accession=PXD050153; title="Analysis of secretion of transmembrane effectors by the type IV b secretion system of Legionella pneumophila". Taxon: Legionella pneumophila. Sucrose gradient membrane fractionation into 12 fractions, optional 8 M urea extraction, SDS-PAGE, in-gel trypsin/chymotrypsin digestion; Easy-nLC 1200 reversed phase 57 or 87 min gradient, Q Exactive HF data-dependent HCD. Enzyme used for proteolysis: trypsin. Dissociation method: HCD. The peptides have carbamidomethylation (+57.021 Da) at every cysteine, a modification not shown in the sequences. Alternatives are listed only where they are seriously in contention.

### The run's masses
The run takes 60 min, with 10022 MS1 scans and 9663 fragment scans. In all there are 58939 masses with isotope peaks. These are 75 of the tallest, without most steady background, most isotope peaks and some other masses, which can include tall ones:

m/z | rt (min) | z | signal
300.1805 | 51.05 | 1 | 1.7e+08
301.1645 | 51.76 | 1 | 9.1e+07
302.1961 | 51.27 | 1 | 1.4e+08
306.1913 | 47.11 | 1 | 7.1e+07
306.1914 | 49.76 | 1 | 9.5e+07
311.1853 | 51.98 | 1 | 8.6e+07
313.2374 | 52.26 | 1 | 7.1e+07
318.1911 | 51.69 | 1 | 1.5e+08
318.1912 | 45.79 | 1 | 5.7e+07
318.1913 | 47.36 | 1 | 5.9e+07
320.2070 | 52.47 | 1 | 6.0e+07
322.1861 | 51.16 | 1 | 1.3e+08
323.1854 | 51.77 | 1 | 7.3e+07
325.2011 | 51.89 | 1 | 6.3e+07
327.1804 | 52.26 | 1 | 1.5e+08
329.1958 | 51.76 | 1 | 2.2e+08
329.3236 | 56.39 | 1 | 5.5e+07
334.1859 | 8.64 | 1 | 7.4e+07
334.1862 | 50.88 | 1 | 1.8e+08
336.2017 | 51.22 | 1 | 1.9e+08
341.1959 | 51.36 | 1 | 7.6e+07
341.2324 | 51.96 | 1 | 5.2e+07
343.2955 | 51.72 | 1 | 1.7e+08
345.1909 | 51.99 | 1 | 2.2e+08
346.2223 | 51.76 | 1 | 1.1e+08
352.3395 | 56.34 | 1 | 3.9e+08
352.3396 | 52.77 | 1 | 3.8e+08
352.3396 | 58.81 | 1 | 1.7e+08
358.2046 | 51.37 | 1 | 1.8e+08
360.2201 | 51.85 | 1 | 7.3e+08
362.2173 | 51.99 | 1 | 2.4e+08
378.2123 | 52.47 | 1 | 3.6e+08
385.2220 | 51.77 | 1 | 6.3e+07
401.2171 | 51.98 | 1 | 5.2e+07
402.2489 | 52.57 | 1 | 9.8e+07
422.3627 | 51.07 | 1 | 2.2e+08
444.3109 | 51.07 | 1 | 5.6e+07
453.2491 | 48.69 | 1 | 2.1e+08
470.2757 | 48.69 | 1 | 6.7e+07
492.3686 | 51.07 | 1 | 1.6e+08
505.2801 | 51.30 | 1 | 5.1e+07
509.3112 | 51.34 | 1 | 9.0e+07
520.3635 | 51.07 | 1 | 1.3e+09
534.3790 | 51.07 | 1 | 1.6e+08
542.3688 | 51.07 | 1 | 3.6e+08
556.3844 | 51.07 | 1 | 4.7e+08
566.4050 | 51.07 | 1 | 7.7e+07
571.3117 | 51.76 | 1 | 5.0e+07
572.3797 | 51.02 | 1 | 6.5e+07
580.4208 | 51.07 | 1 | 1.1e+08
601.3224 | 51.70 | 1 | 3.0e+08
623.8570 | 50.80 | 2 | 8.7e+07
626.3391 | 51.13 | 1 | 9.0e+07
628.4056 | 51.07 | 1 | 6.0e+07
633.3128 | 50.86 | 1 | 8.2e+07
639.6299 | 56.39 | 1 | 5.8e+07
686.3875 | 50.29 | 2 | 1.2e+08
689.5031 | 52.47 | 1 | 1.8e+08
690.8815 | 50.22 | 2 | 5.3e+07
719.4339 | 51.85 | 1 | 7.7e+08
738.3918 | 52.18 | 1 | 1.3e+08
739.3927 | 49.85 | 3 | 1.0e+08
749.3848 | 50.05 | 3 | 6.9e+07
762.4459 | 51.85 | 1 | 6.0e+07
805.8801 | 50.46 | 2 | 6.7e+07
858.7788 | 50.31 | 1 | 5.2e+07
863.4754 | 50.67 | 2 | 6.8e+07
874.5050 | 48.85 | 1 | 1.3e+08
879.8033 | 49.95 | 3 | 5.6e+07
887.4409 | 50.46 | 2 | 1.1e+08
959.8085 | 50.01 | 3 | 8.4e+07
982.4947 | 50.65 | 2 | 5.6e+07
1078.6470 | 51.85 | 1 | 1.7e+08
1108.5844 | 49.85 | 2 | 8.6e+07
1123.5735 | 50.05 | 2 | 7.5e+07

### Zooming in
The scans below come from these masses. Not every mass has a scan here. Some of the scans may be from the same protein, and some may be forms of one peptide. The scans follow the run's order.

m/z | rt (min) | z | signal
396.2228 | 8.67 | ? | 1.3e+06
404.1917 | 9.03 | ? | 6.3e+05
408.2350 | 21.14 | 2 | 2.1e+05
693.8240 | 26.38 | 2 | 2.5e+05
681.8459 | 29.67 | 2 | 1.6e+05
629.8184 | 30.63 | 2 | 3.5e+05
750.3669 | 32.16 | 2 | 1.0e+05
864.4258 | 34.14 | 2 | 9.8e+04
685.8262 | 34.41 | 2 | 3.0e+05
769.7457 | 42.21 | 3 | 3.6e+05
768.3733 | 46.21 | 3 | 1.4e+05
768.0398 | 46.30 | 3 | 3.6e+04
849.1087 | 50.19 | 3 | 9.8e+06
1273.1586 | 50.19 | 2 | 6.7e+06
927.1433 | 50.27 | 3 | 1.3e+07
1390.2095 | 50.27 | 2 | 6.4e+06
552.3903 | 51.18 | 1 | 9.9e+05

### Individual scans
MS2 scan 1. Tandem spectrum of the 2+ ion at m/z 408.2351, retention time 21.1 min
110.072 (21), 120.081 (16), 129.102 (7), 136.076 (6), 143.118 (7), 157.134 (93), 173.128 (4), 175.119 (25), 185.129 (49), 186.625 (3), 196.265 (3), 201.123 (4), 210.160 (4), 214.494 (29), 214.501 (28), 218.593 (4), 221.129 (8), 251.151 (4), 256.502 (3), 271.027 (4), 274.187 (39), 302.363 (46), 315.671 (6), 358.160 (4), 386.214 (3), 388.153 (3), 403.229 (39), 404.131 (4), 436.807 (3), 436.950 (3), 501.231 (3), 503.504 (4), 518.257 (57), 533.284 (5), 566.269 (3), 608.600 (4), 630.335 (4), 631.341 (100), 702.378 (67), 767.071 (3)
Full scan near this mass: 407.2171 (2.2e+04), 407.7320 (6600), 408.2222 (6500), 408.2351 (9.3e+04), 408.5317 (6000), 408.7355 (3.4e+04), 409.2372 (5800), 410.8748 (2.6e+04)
Marked peaks: 175.12 y1, 274.19 y2, 403.23 y3, 518.26 y4, 631.34 y5, 702.38 y6, 185.13 b2, 501.23 y4-NH3, 157.13 a2, 358.16 int IDE
Proposed sequence: LAIDEVR
ID confidence: very strong
Protein: Ancillary SecYEG translocon subunit (NCTC12000_01670, A0A378K431)

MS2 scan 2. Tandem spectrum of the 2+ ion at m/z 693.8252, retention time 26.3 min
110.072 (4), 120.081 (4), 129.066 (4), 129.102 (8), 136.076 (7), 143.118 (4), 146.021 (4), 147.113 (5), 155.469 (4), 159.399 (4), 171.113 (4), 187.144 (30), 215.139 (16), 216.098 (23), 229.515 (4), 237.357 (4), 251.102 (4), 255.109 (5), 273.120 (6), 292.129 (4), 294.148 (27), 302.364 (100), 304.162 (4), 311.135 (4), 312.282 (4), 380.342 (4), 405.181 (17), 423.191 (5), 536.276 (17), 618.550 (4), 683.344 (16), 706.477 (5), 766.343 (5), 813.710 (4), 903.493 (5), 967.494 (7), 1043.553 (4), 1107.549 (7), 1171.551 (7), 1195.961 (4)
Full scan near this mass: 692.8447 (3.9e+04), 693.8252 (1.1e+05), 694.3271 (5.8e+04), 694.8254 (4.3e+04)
Marked peaks: 147.11 y1, 294.15 y2, 423.19 y3, 536.28 y4, 683.34 y5, 967.49 y8, 1171.55 y10, 216.10 b2, 273.12 b3, 129.10 y1-H2O, 405.18 y3-H2O, 903.49 y8-CH4SO, 1107.55 y10-CH4SO, 255.11 b3-H2O, 120.08 imm F
Proposed sequence: TNGM[Oxidation]GNLFLEM[Oxidation]K
ID confidence: very strong
Protein: Ancillary SecYEG translocon subunit (NCTC12000_01670, A0A378K431)

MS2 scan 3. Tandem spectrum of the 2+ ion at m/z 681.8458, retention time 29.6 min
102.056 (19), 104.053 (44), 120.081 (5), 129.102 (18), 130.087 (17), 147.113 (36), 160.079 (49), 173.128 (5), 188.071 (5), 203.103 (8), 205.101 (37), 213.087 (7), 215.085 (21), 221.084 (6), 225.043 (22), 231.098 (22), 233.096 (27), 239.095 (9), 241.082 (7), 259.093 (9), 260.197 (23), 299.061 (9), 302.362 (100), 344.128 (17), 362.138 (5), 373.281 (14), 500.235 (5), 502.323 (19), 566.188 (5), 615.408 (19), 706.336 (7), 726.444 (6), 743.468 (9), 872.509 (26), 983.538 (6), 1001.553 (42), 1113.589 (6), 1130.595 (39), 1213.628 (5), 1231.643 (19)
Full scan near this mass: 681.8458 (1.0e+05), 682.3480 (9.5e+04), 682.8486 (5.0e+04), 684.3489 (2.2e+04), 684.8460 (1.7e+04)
Marked peaks: 147.11 y1, 260.20 y2, 373.28 y3, 502.32 y4, 615.41 y5, 743.47 y6, 872.51 y7, 1001.55 y8, 1130.60 y9, 1231.64 y10, 233.10 b2, 362.14 b3, 129.10 y1-H2O, 130.09 y1-NH3, 726.44 y6-NH3, 983.54 y8-H2O, 1213.63 y10-H2O, 215.09 b2-H2O, 344.13 b3-H2O, 205.10 a2, 203.10 int TE-CO, 213.09 int TE-H2O, 231.10 int TE, 241.08 int EE-H2O, 259.09 int EE, 500.24 int EEQL, 102.06 imm E, 104.05 imm M
Proposed sequence: MTEEEQLEIIK
ID confidence: very strong
Protein: Ancillary SecYEG translocon subunit (NCTC12000_01670, A0A378K431)

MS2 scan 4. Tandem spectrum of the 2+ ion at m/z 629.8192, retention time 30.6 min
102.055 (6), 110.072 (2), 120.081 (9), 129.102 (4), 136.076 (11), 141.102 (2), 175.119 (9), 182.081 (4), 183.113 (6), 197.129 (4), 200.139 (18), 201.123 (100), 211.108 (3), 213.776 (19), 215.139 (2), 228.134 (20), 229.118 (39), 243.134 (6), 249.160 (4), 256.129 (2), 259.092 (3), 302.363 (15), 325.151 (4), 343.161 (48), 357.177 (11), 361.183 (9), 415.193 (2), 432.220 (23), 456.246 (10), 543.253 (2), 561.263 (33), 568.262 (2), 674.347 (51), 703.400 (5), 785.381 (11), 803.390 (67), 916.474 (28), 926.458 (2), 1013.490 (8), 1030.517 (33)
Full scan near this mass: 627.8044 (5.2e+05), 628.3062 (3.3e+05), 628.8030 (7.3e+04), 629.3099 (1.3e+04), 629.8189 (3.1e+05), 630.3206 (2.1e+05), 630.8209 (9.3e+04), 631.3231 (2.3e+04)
Marked peaks: 175.12 y1, 361.18 y3, 432.22 y4, 561.26 y5, 674.35 y6, 803.39 y7, 916.47 y8, 1030.52 y9, 229.12 b2, 343.16 b3, 456.25 b4, 415.19 y4-NH3, 543.25 y5-H2O, 785.38 y7-H2O, 1013.49 y9-NH3, 211.11 b2-H2O, 325.15 b3-H2O, 568.26 b5-NH3, 201.12 a2, 200.14 int IN-CO, 215.14 int LE-CO, 228.13 int IN, 243.13 int LE, 357.18 int NLE, 102.06 imm E
Proposed sequence: DINLEIEAGER
ID confidence: very strong
Protein: Polysaccharide ABC transporter, ATP binding protein (lpg0773, Q5ZXF8)

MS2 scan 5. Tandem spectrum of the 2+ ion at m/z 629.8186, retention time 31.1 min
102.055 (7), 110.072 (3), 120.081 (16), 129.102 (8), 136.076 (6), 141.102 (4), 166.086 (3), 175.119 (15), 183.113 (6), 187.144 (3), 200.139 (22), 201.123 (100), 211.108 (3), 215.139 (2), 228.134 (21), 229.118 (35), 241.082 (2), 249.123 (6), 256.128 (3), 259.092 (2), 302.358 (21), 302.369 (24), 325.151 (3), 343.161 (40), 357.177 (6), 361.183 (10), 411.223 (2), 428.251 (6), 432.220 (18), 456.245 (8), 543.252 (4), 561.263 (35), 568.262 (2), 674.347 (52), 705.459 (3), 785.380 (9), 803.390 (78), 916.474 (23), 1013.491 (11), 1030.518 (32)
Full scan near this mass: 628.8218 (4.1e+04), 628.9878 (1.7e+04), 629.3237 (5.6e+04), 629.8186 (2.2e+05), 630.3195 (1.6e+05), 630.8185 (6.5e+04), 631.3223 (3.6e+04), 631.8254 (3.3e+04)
Same precursor as scan 4. Recurring here: that scan's y1, y3, y4, y5, y6, y7, y8 and y9.
Marked peaks: 175.12 y1, 361.18 y3, 432.22 y4, 561.26 y5, 674.35 y6, 803.39 y7, 916.47 y8, 1030.52 y9, 229.12 b2, 343.16 b3, 456.25 b4, 543.25 y5-H2O, 785.38 y7-H2O, 1013.49 y9-NH3, 211.11 b2-H2O, 325.15 b3-H2O, 568.26 b5-NH3, 201.12 a2, 428.25 a4, 200.14 int IN-CO, 228.13 int IN, 357.18 int NLE, 102.06 imm E
Proposed sequence: DINLEIEAGER
ID confidence: very strong
Protein: Polysaccharide ABC transporter, ATP binding protein (lpg0773, Q5ZXF8)

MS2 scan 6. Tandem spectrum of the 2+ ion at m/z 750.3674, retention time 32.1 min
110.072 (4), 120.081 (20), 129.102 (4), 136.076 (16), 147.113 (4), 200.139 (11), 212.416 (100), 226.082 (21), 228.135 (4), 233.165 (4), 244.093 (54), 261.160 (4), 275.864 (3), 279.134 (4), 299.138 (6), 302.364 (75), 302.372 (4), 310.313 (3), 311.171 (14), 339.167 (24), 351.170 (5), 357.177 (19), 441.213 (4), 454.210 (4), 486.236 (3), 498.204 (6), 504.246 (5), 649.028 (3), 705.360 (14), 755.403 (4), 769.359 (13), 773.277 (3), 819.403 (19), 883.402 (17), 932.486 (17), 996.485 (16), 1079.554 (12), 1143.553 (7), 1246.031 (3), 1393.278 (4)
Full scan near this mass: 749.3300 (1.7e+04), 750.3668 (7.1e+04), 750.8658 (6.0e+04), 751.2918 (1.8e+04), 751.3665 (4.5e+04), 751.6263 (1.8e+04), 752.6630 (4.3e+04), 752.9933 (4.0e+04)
Marked peaks: 147.11 y1, 351.17 y3, 498.20 y4, 769.36 y7, 883.40 y8, 996.49 y9, 1143.55 y10, 244.09 b2, 357.18 b3, 504.25 b4, 129.10 y1-H2O, 705.36 y7-CH4SO, 819.40 y8-CH4SO, 932.49 y9-CH4SO, 1079.55 y10-CH4SO, 226.08 b2-H2O, 339.17 b3-H2O, 486.24 b4-H2O, 120.08 imm F
Proposed sequence: ENIFLNGTIM[Oxidation]GM[Oxidation]K
ID confidence: very strong
Protein: Polysaccharide ABC transporter, ATP binding protein (lpg0773, Q5ZXF8)

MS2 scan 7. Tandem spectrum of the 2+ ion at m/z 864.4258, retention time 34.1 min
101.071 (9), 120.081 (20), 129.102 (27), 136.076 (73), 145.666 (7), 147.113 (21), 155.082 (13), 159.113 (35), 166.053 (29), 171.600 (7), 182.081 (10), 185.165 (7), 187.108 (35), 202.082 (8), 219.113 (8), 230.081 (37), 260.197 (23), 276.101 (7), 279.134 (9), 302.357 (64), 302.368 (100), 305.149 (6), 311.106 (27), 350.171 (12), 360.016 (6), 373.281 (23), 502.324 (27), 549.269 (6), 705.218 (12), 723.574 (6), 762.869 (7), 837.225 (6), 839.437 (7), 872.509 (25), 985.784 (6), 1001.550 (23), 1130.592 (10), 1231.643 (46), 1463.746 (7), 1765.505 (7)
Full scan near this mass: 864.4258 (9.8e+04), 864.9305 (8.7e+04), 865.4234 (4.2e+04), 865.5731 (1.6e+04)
Compared with scan 3, the neutral mass is about 365.16 Da heavier. Recurring here: that scan's y1, y2, y3, y4, y7, y8, y9 and y10.
Marked peaks: 147.11 y1, 260.20 y2, 373.28 y3, 502.32 y4, 872.51 y7, 1001.55 y8, 1130.59 y9, 1231.64 y10, 187.11 b2, 350.17 b3, 129.10 y1-H2O, 159.11 a2, 311.11 int YM[Oxidation], 101.07 imm Q, 136.08 imm Y
Proposed sequence: SVYM[Oxidation]TEEEQLEIIK
ID confidence: very strong
Protein: Ancillary SecYEG translocon subunit (NCTC12000_01670, A0A378K431)

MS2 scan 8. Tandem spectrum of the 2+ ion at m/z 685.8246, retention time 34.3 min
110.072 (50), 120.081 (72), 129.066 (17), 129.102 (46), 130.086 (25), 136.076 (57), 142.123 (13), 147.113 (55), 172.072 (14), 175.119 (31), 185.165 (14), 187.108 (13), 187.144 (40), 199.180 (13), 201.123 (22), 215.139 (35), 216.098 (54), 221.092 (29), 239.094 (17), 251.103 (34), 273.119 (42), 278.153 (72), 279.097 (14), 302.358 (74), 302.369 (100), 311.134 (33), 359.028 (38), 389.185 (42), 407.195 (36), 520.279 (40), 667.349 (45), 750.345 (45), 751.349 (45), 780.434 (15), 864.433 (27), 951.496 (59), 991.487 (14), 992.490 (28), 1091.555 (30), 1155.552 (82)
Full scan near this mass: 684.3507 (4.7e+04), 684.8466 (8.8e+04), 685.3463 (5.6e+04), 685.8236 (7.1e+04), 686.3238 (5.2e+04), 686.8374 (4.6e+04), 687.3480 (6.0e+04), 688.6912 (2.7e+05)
Relative to scan 2, this peptide measures about 16.00 Da lighter. The peaks in common include scan 2's b2, b3 and y1. Moved by the same mass: scan 2's y2 to 278.15, y3 to 407.20, y4 to 520.28, y5 to 667.35, y8 to 951.50.
Marked peaks: 147.11 y1, 278.15 y2, 407.20 y3, 520.28 y4, 667.35 y5, 780.43 y6, 951.50 y8, 1155.55 y10, 216.10 b2, 273.12 b3, 129.10 y1-H2O, 130.09 y1-NH3, 389.19 y3-H2O, 1091.56 y10-CH4SO, 172.07 int NG, 120.08 imm F
Proposed sequence: TNGM[Oxidation]GNLFLEMK
ID confidence: very strong
Protein: Ancillary SecYEG translocon subunit (NCTC12000_01670, A0A378K431)

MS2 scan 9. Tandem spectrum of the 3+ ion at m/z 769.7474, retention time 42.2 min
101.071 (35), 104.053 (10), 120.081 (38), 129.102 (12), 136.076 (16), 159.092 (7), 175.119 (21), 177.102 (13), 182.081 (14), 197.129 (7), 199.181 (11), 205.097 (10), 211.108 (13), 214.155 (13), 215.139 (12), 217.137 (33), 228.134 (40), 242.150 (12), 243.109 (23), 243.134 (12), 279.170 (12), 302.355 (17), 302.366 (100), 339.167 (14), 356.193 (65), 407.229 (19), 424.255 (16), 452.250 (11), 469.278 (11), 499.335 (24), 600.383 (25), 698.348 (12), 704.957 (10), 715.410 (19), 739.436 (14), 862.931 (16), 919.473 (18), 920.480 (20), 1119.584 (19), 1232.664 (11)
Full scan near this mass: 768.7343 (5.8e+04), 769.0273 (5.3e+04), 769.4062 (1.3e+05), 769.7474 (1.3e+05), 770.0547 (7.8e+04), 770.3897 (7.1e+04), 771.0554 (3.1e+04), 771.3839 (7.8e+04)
Marked peaks: 175.12 y1, 499.34 y4, 600.38 y5, 715.41 y6, 1119.58 y10, 1232.66 y11, 862.93 y15^2, 919.47 y16^2, 228.13 b2, 356.19 b3, 469.28 b4, 211.11 b2-NH3, 339.17 b3-NH3, 452.25 b4-NH3, 197.13 int PV, 214.16 int QI-CO, 215.14 int IE-CO, 242.15 int QI, 243.11 int NQ, 243.13 int IE, 101.07 imm Q, 104.05 imm M, 120.08 imm F
Proposed sequence: LNQIIEFSELGSM[Oxidation]IDTPVKR picked at isotope +1
ID confidence: strong
Protein: Polysaccharide ABC transporter, ATP binding protein (lpg0773, Q5ZXF8)

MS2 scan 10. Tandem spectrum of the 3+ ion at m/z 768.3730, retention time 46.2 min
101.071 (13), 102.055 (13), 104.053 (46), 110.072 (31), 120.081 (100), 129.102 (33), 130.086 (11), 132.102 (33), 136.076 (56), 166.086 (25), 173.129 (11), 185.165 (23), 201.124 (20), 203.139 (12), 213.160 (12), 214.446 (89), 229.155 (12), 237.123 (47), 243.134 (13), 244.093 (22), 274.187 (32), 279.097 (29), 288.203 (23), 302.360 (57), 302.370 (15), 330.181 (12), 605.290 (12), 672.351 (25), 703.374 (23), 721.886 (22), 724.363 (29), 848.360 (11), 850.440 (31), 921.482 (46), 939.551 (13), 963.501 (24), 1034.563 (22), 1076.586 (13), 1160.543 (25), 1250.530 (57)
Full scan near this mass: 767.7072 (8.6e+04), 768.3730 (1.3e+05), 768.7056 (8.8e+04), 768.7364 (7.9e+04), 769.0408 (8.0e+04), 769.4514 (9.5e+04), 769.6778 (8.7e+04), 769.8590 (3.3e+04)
Marked peaks: 703.37 y6, 850.44 y7, 921.48 y8, 1034.56 y9, 129.10 y1-H2O, 130.09 y1-NH3, 1250.53 b11-NH3, 101.07 a1, 102.06 imm E, 104.05 imm M, 120.08 imm F, 136.08 imm Y
Proposed sequence: QQASIAYENMMIAFSNQNIK picked at isotope +2
ID confidence: weak
Close rivals: QQASIAYEN[Deamidated]MMIAFSNQNIK picked at isotope +1 (very weak)
The 1 Da shift has two readings: isotope or deamidation.
Protein: Ancillary SecYEG translocon subunit (NCTC12000_01670, A0A378K431), if the peptide is right

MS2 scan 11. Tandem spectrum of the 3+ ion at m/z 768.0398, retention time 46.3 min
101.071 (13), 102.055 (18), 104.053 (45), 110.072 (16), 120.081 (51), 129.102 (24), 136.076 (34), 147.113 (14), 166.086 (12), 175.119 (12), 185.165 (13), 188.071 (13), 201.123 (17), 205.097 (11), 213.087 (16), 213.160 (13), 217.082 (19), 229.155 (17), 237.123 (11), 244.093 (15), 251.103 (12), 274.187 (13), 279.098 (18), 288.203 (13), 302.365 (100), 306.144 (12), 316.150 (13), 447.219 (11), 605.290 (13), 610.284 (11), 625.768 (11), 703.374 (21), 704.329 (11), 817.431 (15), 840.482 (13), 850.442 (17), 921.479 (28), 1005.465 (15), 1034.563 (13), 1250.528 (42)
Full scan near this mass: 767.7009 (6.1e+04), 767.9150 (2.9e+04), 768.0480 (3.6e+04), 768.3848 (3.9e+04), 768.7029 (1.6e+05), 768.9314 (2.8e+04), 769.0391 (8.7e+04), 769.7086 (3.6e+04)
Marked peaks: 147.11 y1, 703.37 y6, 850.44 y7, 921.48 y8, 1034.56 y9, 1005.47 b9, 129.10 y1-H2O, 1250.53 b11-NH3, 101.07 a1, 306.14 int AFS, 102.06 imm E, 104.05 imm M, 120.08 imm F, 136.08 imm Y
Proposed sequence: QQASIAYENMMIAFSNQNIK picked at isotope +1
ID confidence: strong
Protein: Ancillary SecYEG translocon subunit (NCTC12000_01670, A0A378K431)

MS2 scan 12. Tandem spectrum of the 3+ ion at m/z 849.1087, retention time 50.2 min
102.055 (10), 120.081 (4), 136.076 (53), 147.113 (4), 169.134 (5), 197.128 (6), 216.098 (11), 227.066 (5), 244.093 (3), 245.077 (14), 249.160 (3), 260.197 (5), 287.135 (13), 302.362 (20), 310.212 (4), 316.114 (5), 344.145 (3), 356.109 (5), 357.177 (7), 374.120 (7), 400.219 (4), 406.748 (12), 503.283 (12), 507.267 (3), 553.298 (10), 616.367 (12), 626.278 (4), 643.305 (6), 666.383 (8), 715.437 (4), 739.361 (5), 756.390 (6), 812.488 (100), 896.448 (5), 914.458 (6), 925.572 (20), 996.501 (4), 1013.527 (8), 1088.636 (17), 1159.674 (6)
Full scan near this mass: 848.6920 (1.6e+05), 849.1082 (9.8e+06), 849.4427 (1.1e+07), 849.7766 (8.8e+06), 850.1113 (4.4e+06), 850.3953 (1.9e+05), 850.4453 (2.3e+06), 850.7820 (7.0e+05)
Marked peaks: 147.11 y1, 260.20 y2, 503.28 y4, 616.37 y5, 715.44 y6, 812.49 y7, 406.75 y7^2, 925.57 y8, 1088.64 y9, 1159.67 y10, 216.10 b2, 287.14 b3, 400.22 b4, 643.31 b6, 756.39 b7, 914.46 b9, 1013.53 b10, 626.28 b6-NH3, 739.36 b7-NH3, 896.45 b9-H2O, 996.50 b10-NH3, 169.13 int PV-CO, 197.13 int PV, 227.07 int ED-H2O, 244.09 int NE, 245.08 int ED, 310.21 int LPV, 316.11 int DEA, 344.15 int VED, 356.11 int EDE-H2O, 357.18 int LNE, 374.12 int EDE, 553.30 int PVINE, 666.38 int PVINEL, 102.06 imm E, 136.08 imm Y
Proposed sequence: TNALNELSAVEDEAYLPVINELK
ID confidence: very strong
Protein: Ancillary SecYEG translocon subunit (NCTC12000_01670, A0A378K431)

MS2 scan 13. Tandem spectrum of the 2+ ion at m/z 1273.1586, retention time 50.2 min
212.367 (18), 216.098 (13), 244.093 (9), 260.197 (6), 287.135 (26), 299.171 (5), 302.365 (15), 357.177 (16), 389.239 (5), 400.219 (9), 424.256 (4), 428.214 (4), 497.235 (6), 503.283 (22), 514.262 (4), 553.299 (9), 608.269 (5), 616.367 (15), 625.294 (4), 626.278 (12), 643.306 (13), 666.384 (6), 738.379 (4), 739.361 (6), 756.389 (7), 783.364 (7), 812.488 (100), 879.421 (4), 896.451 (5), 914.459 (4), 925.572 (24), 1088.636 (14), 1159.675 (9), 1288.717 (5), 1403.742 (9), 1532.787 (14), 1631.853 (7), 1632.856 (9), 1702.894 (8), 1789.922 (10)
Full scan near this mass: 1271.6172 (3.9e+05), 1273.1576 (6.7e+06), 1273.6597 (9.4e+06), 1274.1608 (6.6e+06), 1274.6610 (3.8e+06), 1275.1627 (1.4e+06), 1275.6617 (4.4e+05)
Same neutral mass as scan 12, at another charge and at about the same time. Shared peaks include that scan's b9, y2, y4, y5, y7, y8, y9 and y10.
Marked peaks: 260.20 y2, 389.24 y3, 503.28 y4, 616.37 y5, 812.49 y7, 925.57 y8, 1088.64 y9, 1159.68 y10, 1288.72 y11, 1403.74 y12, 1532.79 y13, 1631.85 y14, 1702.89 y15, 1789.92 y16, 216.10 b2, 287.14 b3, 400.22 b4, 514.26 b5, 643.31 b6, 756.39 b7, 914.46 b9, 497.24 b5-NH3, 625.29 b6-H2O, 626.28 b6-NH3, 738.38 b7-H2O, 739.36 b7-NH3, 896.45 b9-H2O, 244.09 int NE, 299.17 int NAL, 357.18 int LNE, 424.26 int PVIN, 428.21 int ALNE, 553.30 int PVINE, 666.38 int PVINEL, 1632.86 y14 M+1
Proposed sequence: TNALNELSAVEDEAYLPVINELK
ID confidence: very strong
Protein: Ancillary SecYEG translocon subunit (NCTC12000_01670, A0A378K431)

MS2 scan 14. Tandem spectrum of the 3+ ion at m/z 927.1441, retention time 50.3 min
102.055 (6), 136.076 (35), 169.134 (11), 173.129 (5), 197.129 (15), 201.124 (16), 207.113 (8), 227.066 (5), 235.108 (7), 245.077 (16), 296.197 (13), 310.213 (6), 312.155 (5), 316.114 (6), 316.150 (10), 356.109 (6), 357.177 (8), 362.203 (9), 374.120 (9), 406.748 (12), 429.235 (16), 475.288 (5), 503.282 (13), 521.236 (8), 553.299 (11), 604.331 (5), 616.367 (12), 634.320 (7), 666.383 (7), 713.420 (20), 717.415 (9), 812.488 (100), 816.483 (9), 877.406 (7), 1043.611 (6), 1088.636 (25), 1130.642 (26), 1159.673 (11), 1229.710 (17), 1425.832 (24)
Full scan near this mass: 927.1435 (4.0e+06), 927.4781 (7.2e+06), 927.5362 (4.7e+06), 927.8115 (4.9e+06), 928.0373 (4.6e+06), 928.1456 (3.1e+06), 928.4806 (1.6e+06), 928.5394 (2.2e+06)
Against scan 12, the neutral mass is about 234.11 Da heavier. The peaks in common include scan 12's y4, y5, y7, y7^2, y9 and y10. Moved by the same mass: scan 12's b3 to 521.24 (b5 here), b4 to 634.32 (b6 here), b6 to 877.41 (b8 here).
Marked peaks: 503.28 y4, 616.37 y5, 812.49 y7, 406.75 y7^2, 1088.64 y9, 1159.67 y10, 235.11 b2, 521.24 b5, 634.32 b6, 877.41 b8, 207.11 a2, 169.13 int PV-CO, 173.13 int LS-CO, 197.13 int PV, 201.12 int LS, 227.07 int ED-H2O, 245.08 int ED, 310.21 int LPV, 316.11 int DEA, 356.11 int EDE-H2O, 357.18 int LNE, 374.12 int EDE, 553.30 int PVINE, 666.38 int PVINEL, 102.06 imm E, 136.08 imm Y
Proposed sequence: AYTNALNELSAVEDEAYLPVINELK
ID confidence: strong
Protein: Ancillary SecYEG translocon subunit (NCTC12000_01670, A0A378K431)

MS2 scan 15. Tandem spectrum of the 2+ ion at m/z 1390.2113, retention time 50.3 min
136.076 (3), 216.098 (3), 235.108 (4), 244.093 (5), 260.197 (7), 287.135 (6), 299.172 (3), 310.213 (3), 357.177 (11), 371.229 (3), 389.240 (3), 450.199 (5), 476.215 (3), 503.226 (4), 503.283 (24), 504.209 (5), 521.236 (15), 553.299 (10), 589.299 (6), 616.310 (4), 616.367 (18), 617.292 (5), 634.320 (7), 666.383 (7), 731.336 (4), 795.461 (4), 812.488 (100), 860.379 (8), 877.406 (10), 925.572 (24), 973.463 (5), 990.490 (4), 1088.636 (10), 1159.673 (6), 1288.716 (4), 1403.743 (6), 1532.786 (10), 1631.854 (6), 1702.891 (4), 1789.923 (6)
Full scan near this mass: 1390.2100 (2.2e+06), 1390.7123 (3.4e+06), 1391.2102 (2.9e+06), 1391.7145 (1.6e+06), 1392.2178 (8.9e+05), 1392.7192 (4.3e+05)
Same neutral mass as scan 14, at another charge and at about the same time. Recurring here: that scan's b5, b6, b8, y4, y5, y7, y9 and y10.
Marked peaks: 260.20 y2, 389.24 y3, 503.28 y4, 616.37 y5, 812.49 y7, 925.57 y8, 1088.64 y9, 1159.67 y10, 1288.72 y11, 1403.74 y12, 1532.79 y13, 1631.85 y14, 1702.89 y15, 1789.92 y16, 235.11 b2, 450.20 b4, 521.24 b5, 634.32 b6, 877.41 b8, 990.49 b9, 371.23 y3-H2O, 795.46 y7-NH3, 503.23 b5-H2O, 504.21 b5-NH3, 616.31 b6-H2O, 617.29 b6-NH3, 731.34 b7-NH3, 860.38 b8-NH3, 973.46 b9-NH3, 216.10 int TN, 244.09 int NE, 287.14 int TNA, 299.17 int NAL, 310.21 int LPV, 357.18 int LNE, 553.30 int PVINE, 666.38 int PVINEL, 136.08 imm Y
Proposed sequence: AYTNALNELSAVEDEAYLPVINELK
ID confidence: very strong
Protein: Ancillary SecYEG translocon subunit (NCTC12000_01670, A0A378K431)

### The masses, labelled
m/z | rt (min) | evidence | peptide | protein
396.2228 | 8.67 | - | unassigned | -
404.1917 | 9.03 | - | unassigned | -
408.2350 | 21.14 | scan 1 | LAIDEVR | Ancillary SecYEG translocon subunit (A0A378K431)
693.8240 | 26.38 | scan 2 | TNGM[Oxidation]GNLFLEM[Oxidation]K | Ancillary SecYEG translocon subunit (A0A378K431)
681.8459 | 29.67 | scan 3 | MTEEEQLEIIK | Ancillary SecYEG translocon subunit (A0A378K431)
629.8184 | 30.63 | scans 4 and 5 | DINLEIEAGER | Polysaccharide ABC transporter, ATP binding protein (Q5ZXF8)
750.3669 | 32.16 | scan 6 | ENIFLNGTIM[Oxidation]GM[Oxidation]K | Polysaccharide ABC transporter, ATP binding protein (Q5ZXF8)
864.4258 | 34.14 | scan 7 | SVYM[Oxidation]TEEEQLEIIK | Ancillary SecYEG translocon subunit (A0A378K431)
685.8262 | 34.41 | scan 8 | TNGM[Oxidation]GNLFLEMK | Ancillary SecYEG translocon subunit (A0A378K431)
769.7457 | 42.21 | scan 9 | LNQIIEFSELGSM[Oxidation]IDTPVKR picked at isotope +1 | Polysaccharide ABC transporter, ATP binding protein (Q5ZXF8)
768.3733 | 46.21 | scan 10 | QQASIAYENMMIAFSNQNIK picked at isotope +2 (uncertain) | Ancillary SecYEG translocon subunit (A0A378K431), if the peptide is right
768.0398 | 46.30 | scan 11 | QQASIAYENMMIAFSNQNIK picked at isotope +1 | Ancillary SecYEG translocon subunit (A0A378K431)
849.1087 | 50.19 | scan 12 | TNALNELSAVEDEAYLPVINELK | Ancillary SecYEG translocon subunit (A0A378K431)
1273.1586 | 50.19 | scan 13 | TNALNELSAVEDEAYLPVINELK | Ancillary SecYEG translocon subunit (A0A378K431)
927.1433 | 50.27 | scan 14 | AYTNALNELSAVEDEAYLPVINELK | Ancillary SecYEG translocon subunit (A0A378K431)
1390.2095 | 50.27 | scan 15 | AYTNALNELSAVEDEAYLPVINELK | Ancillary SecYEG translocon subunit (A0A378K431)
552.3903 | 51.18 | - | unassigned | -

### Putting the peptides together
- Scans 1, 2, 3, 7, 8, 11, 12, 13, 14 and 15: 7 peptides of Ancillary SecYEG translocon subunit (NCTC12000_01670, A0A378K431). These scans cover residues 2-15, 51-70, 142-166 and 185-203 of its 224 residues. Scan 10 may belong here too.
- Scans 4, 5, 6 and 9: 3 peptides of Polysaccharide ABC transporter, ATP binding protein (lpg0773, Q5ZXF8). These scans cover residues 82-92, 145-157 and 165-184 of its 474 residues.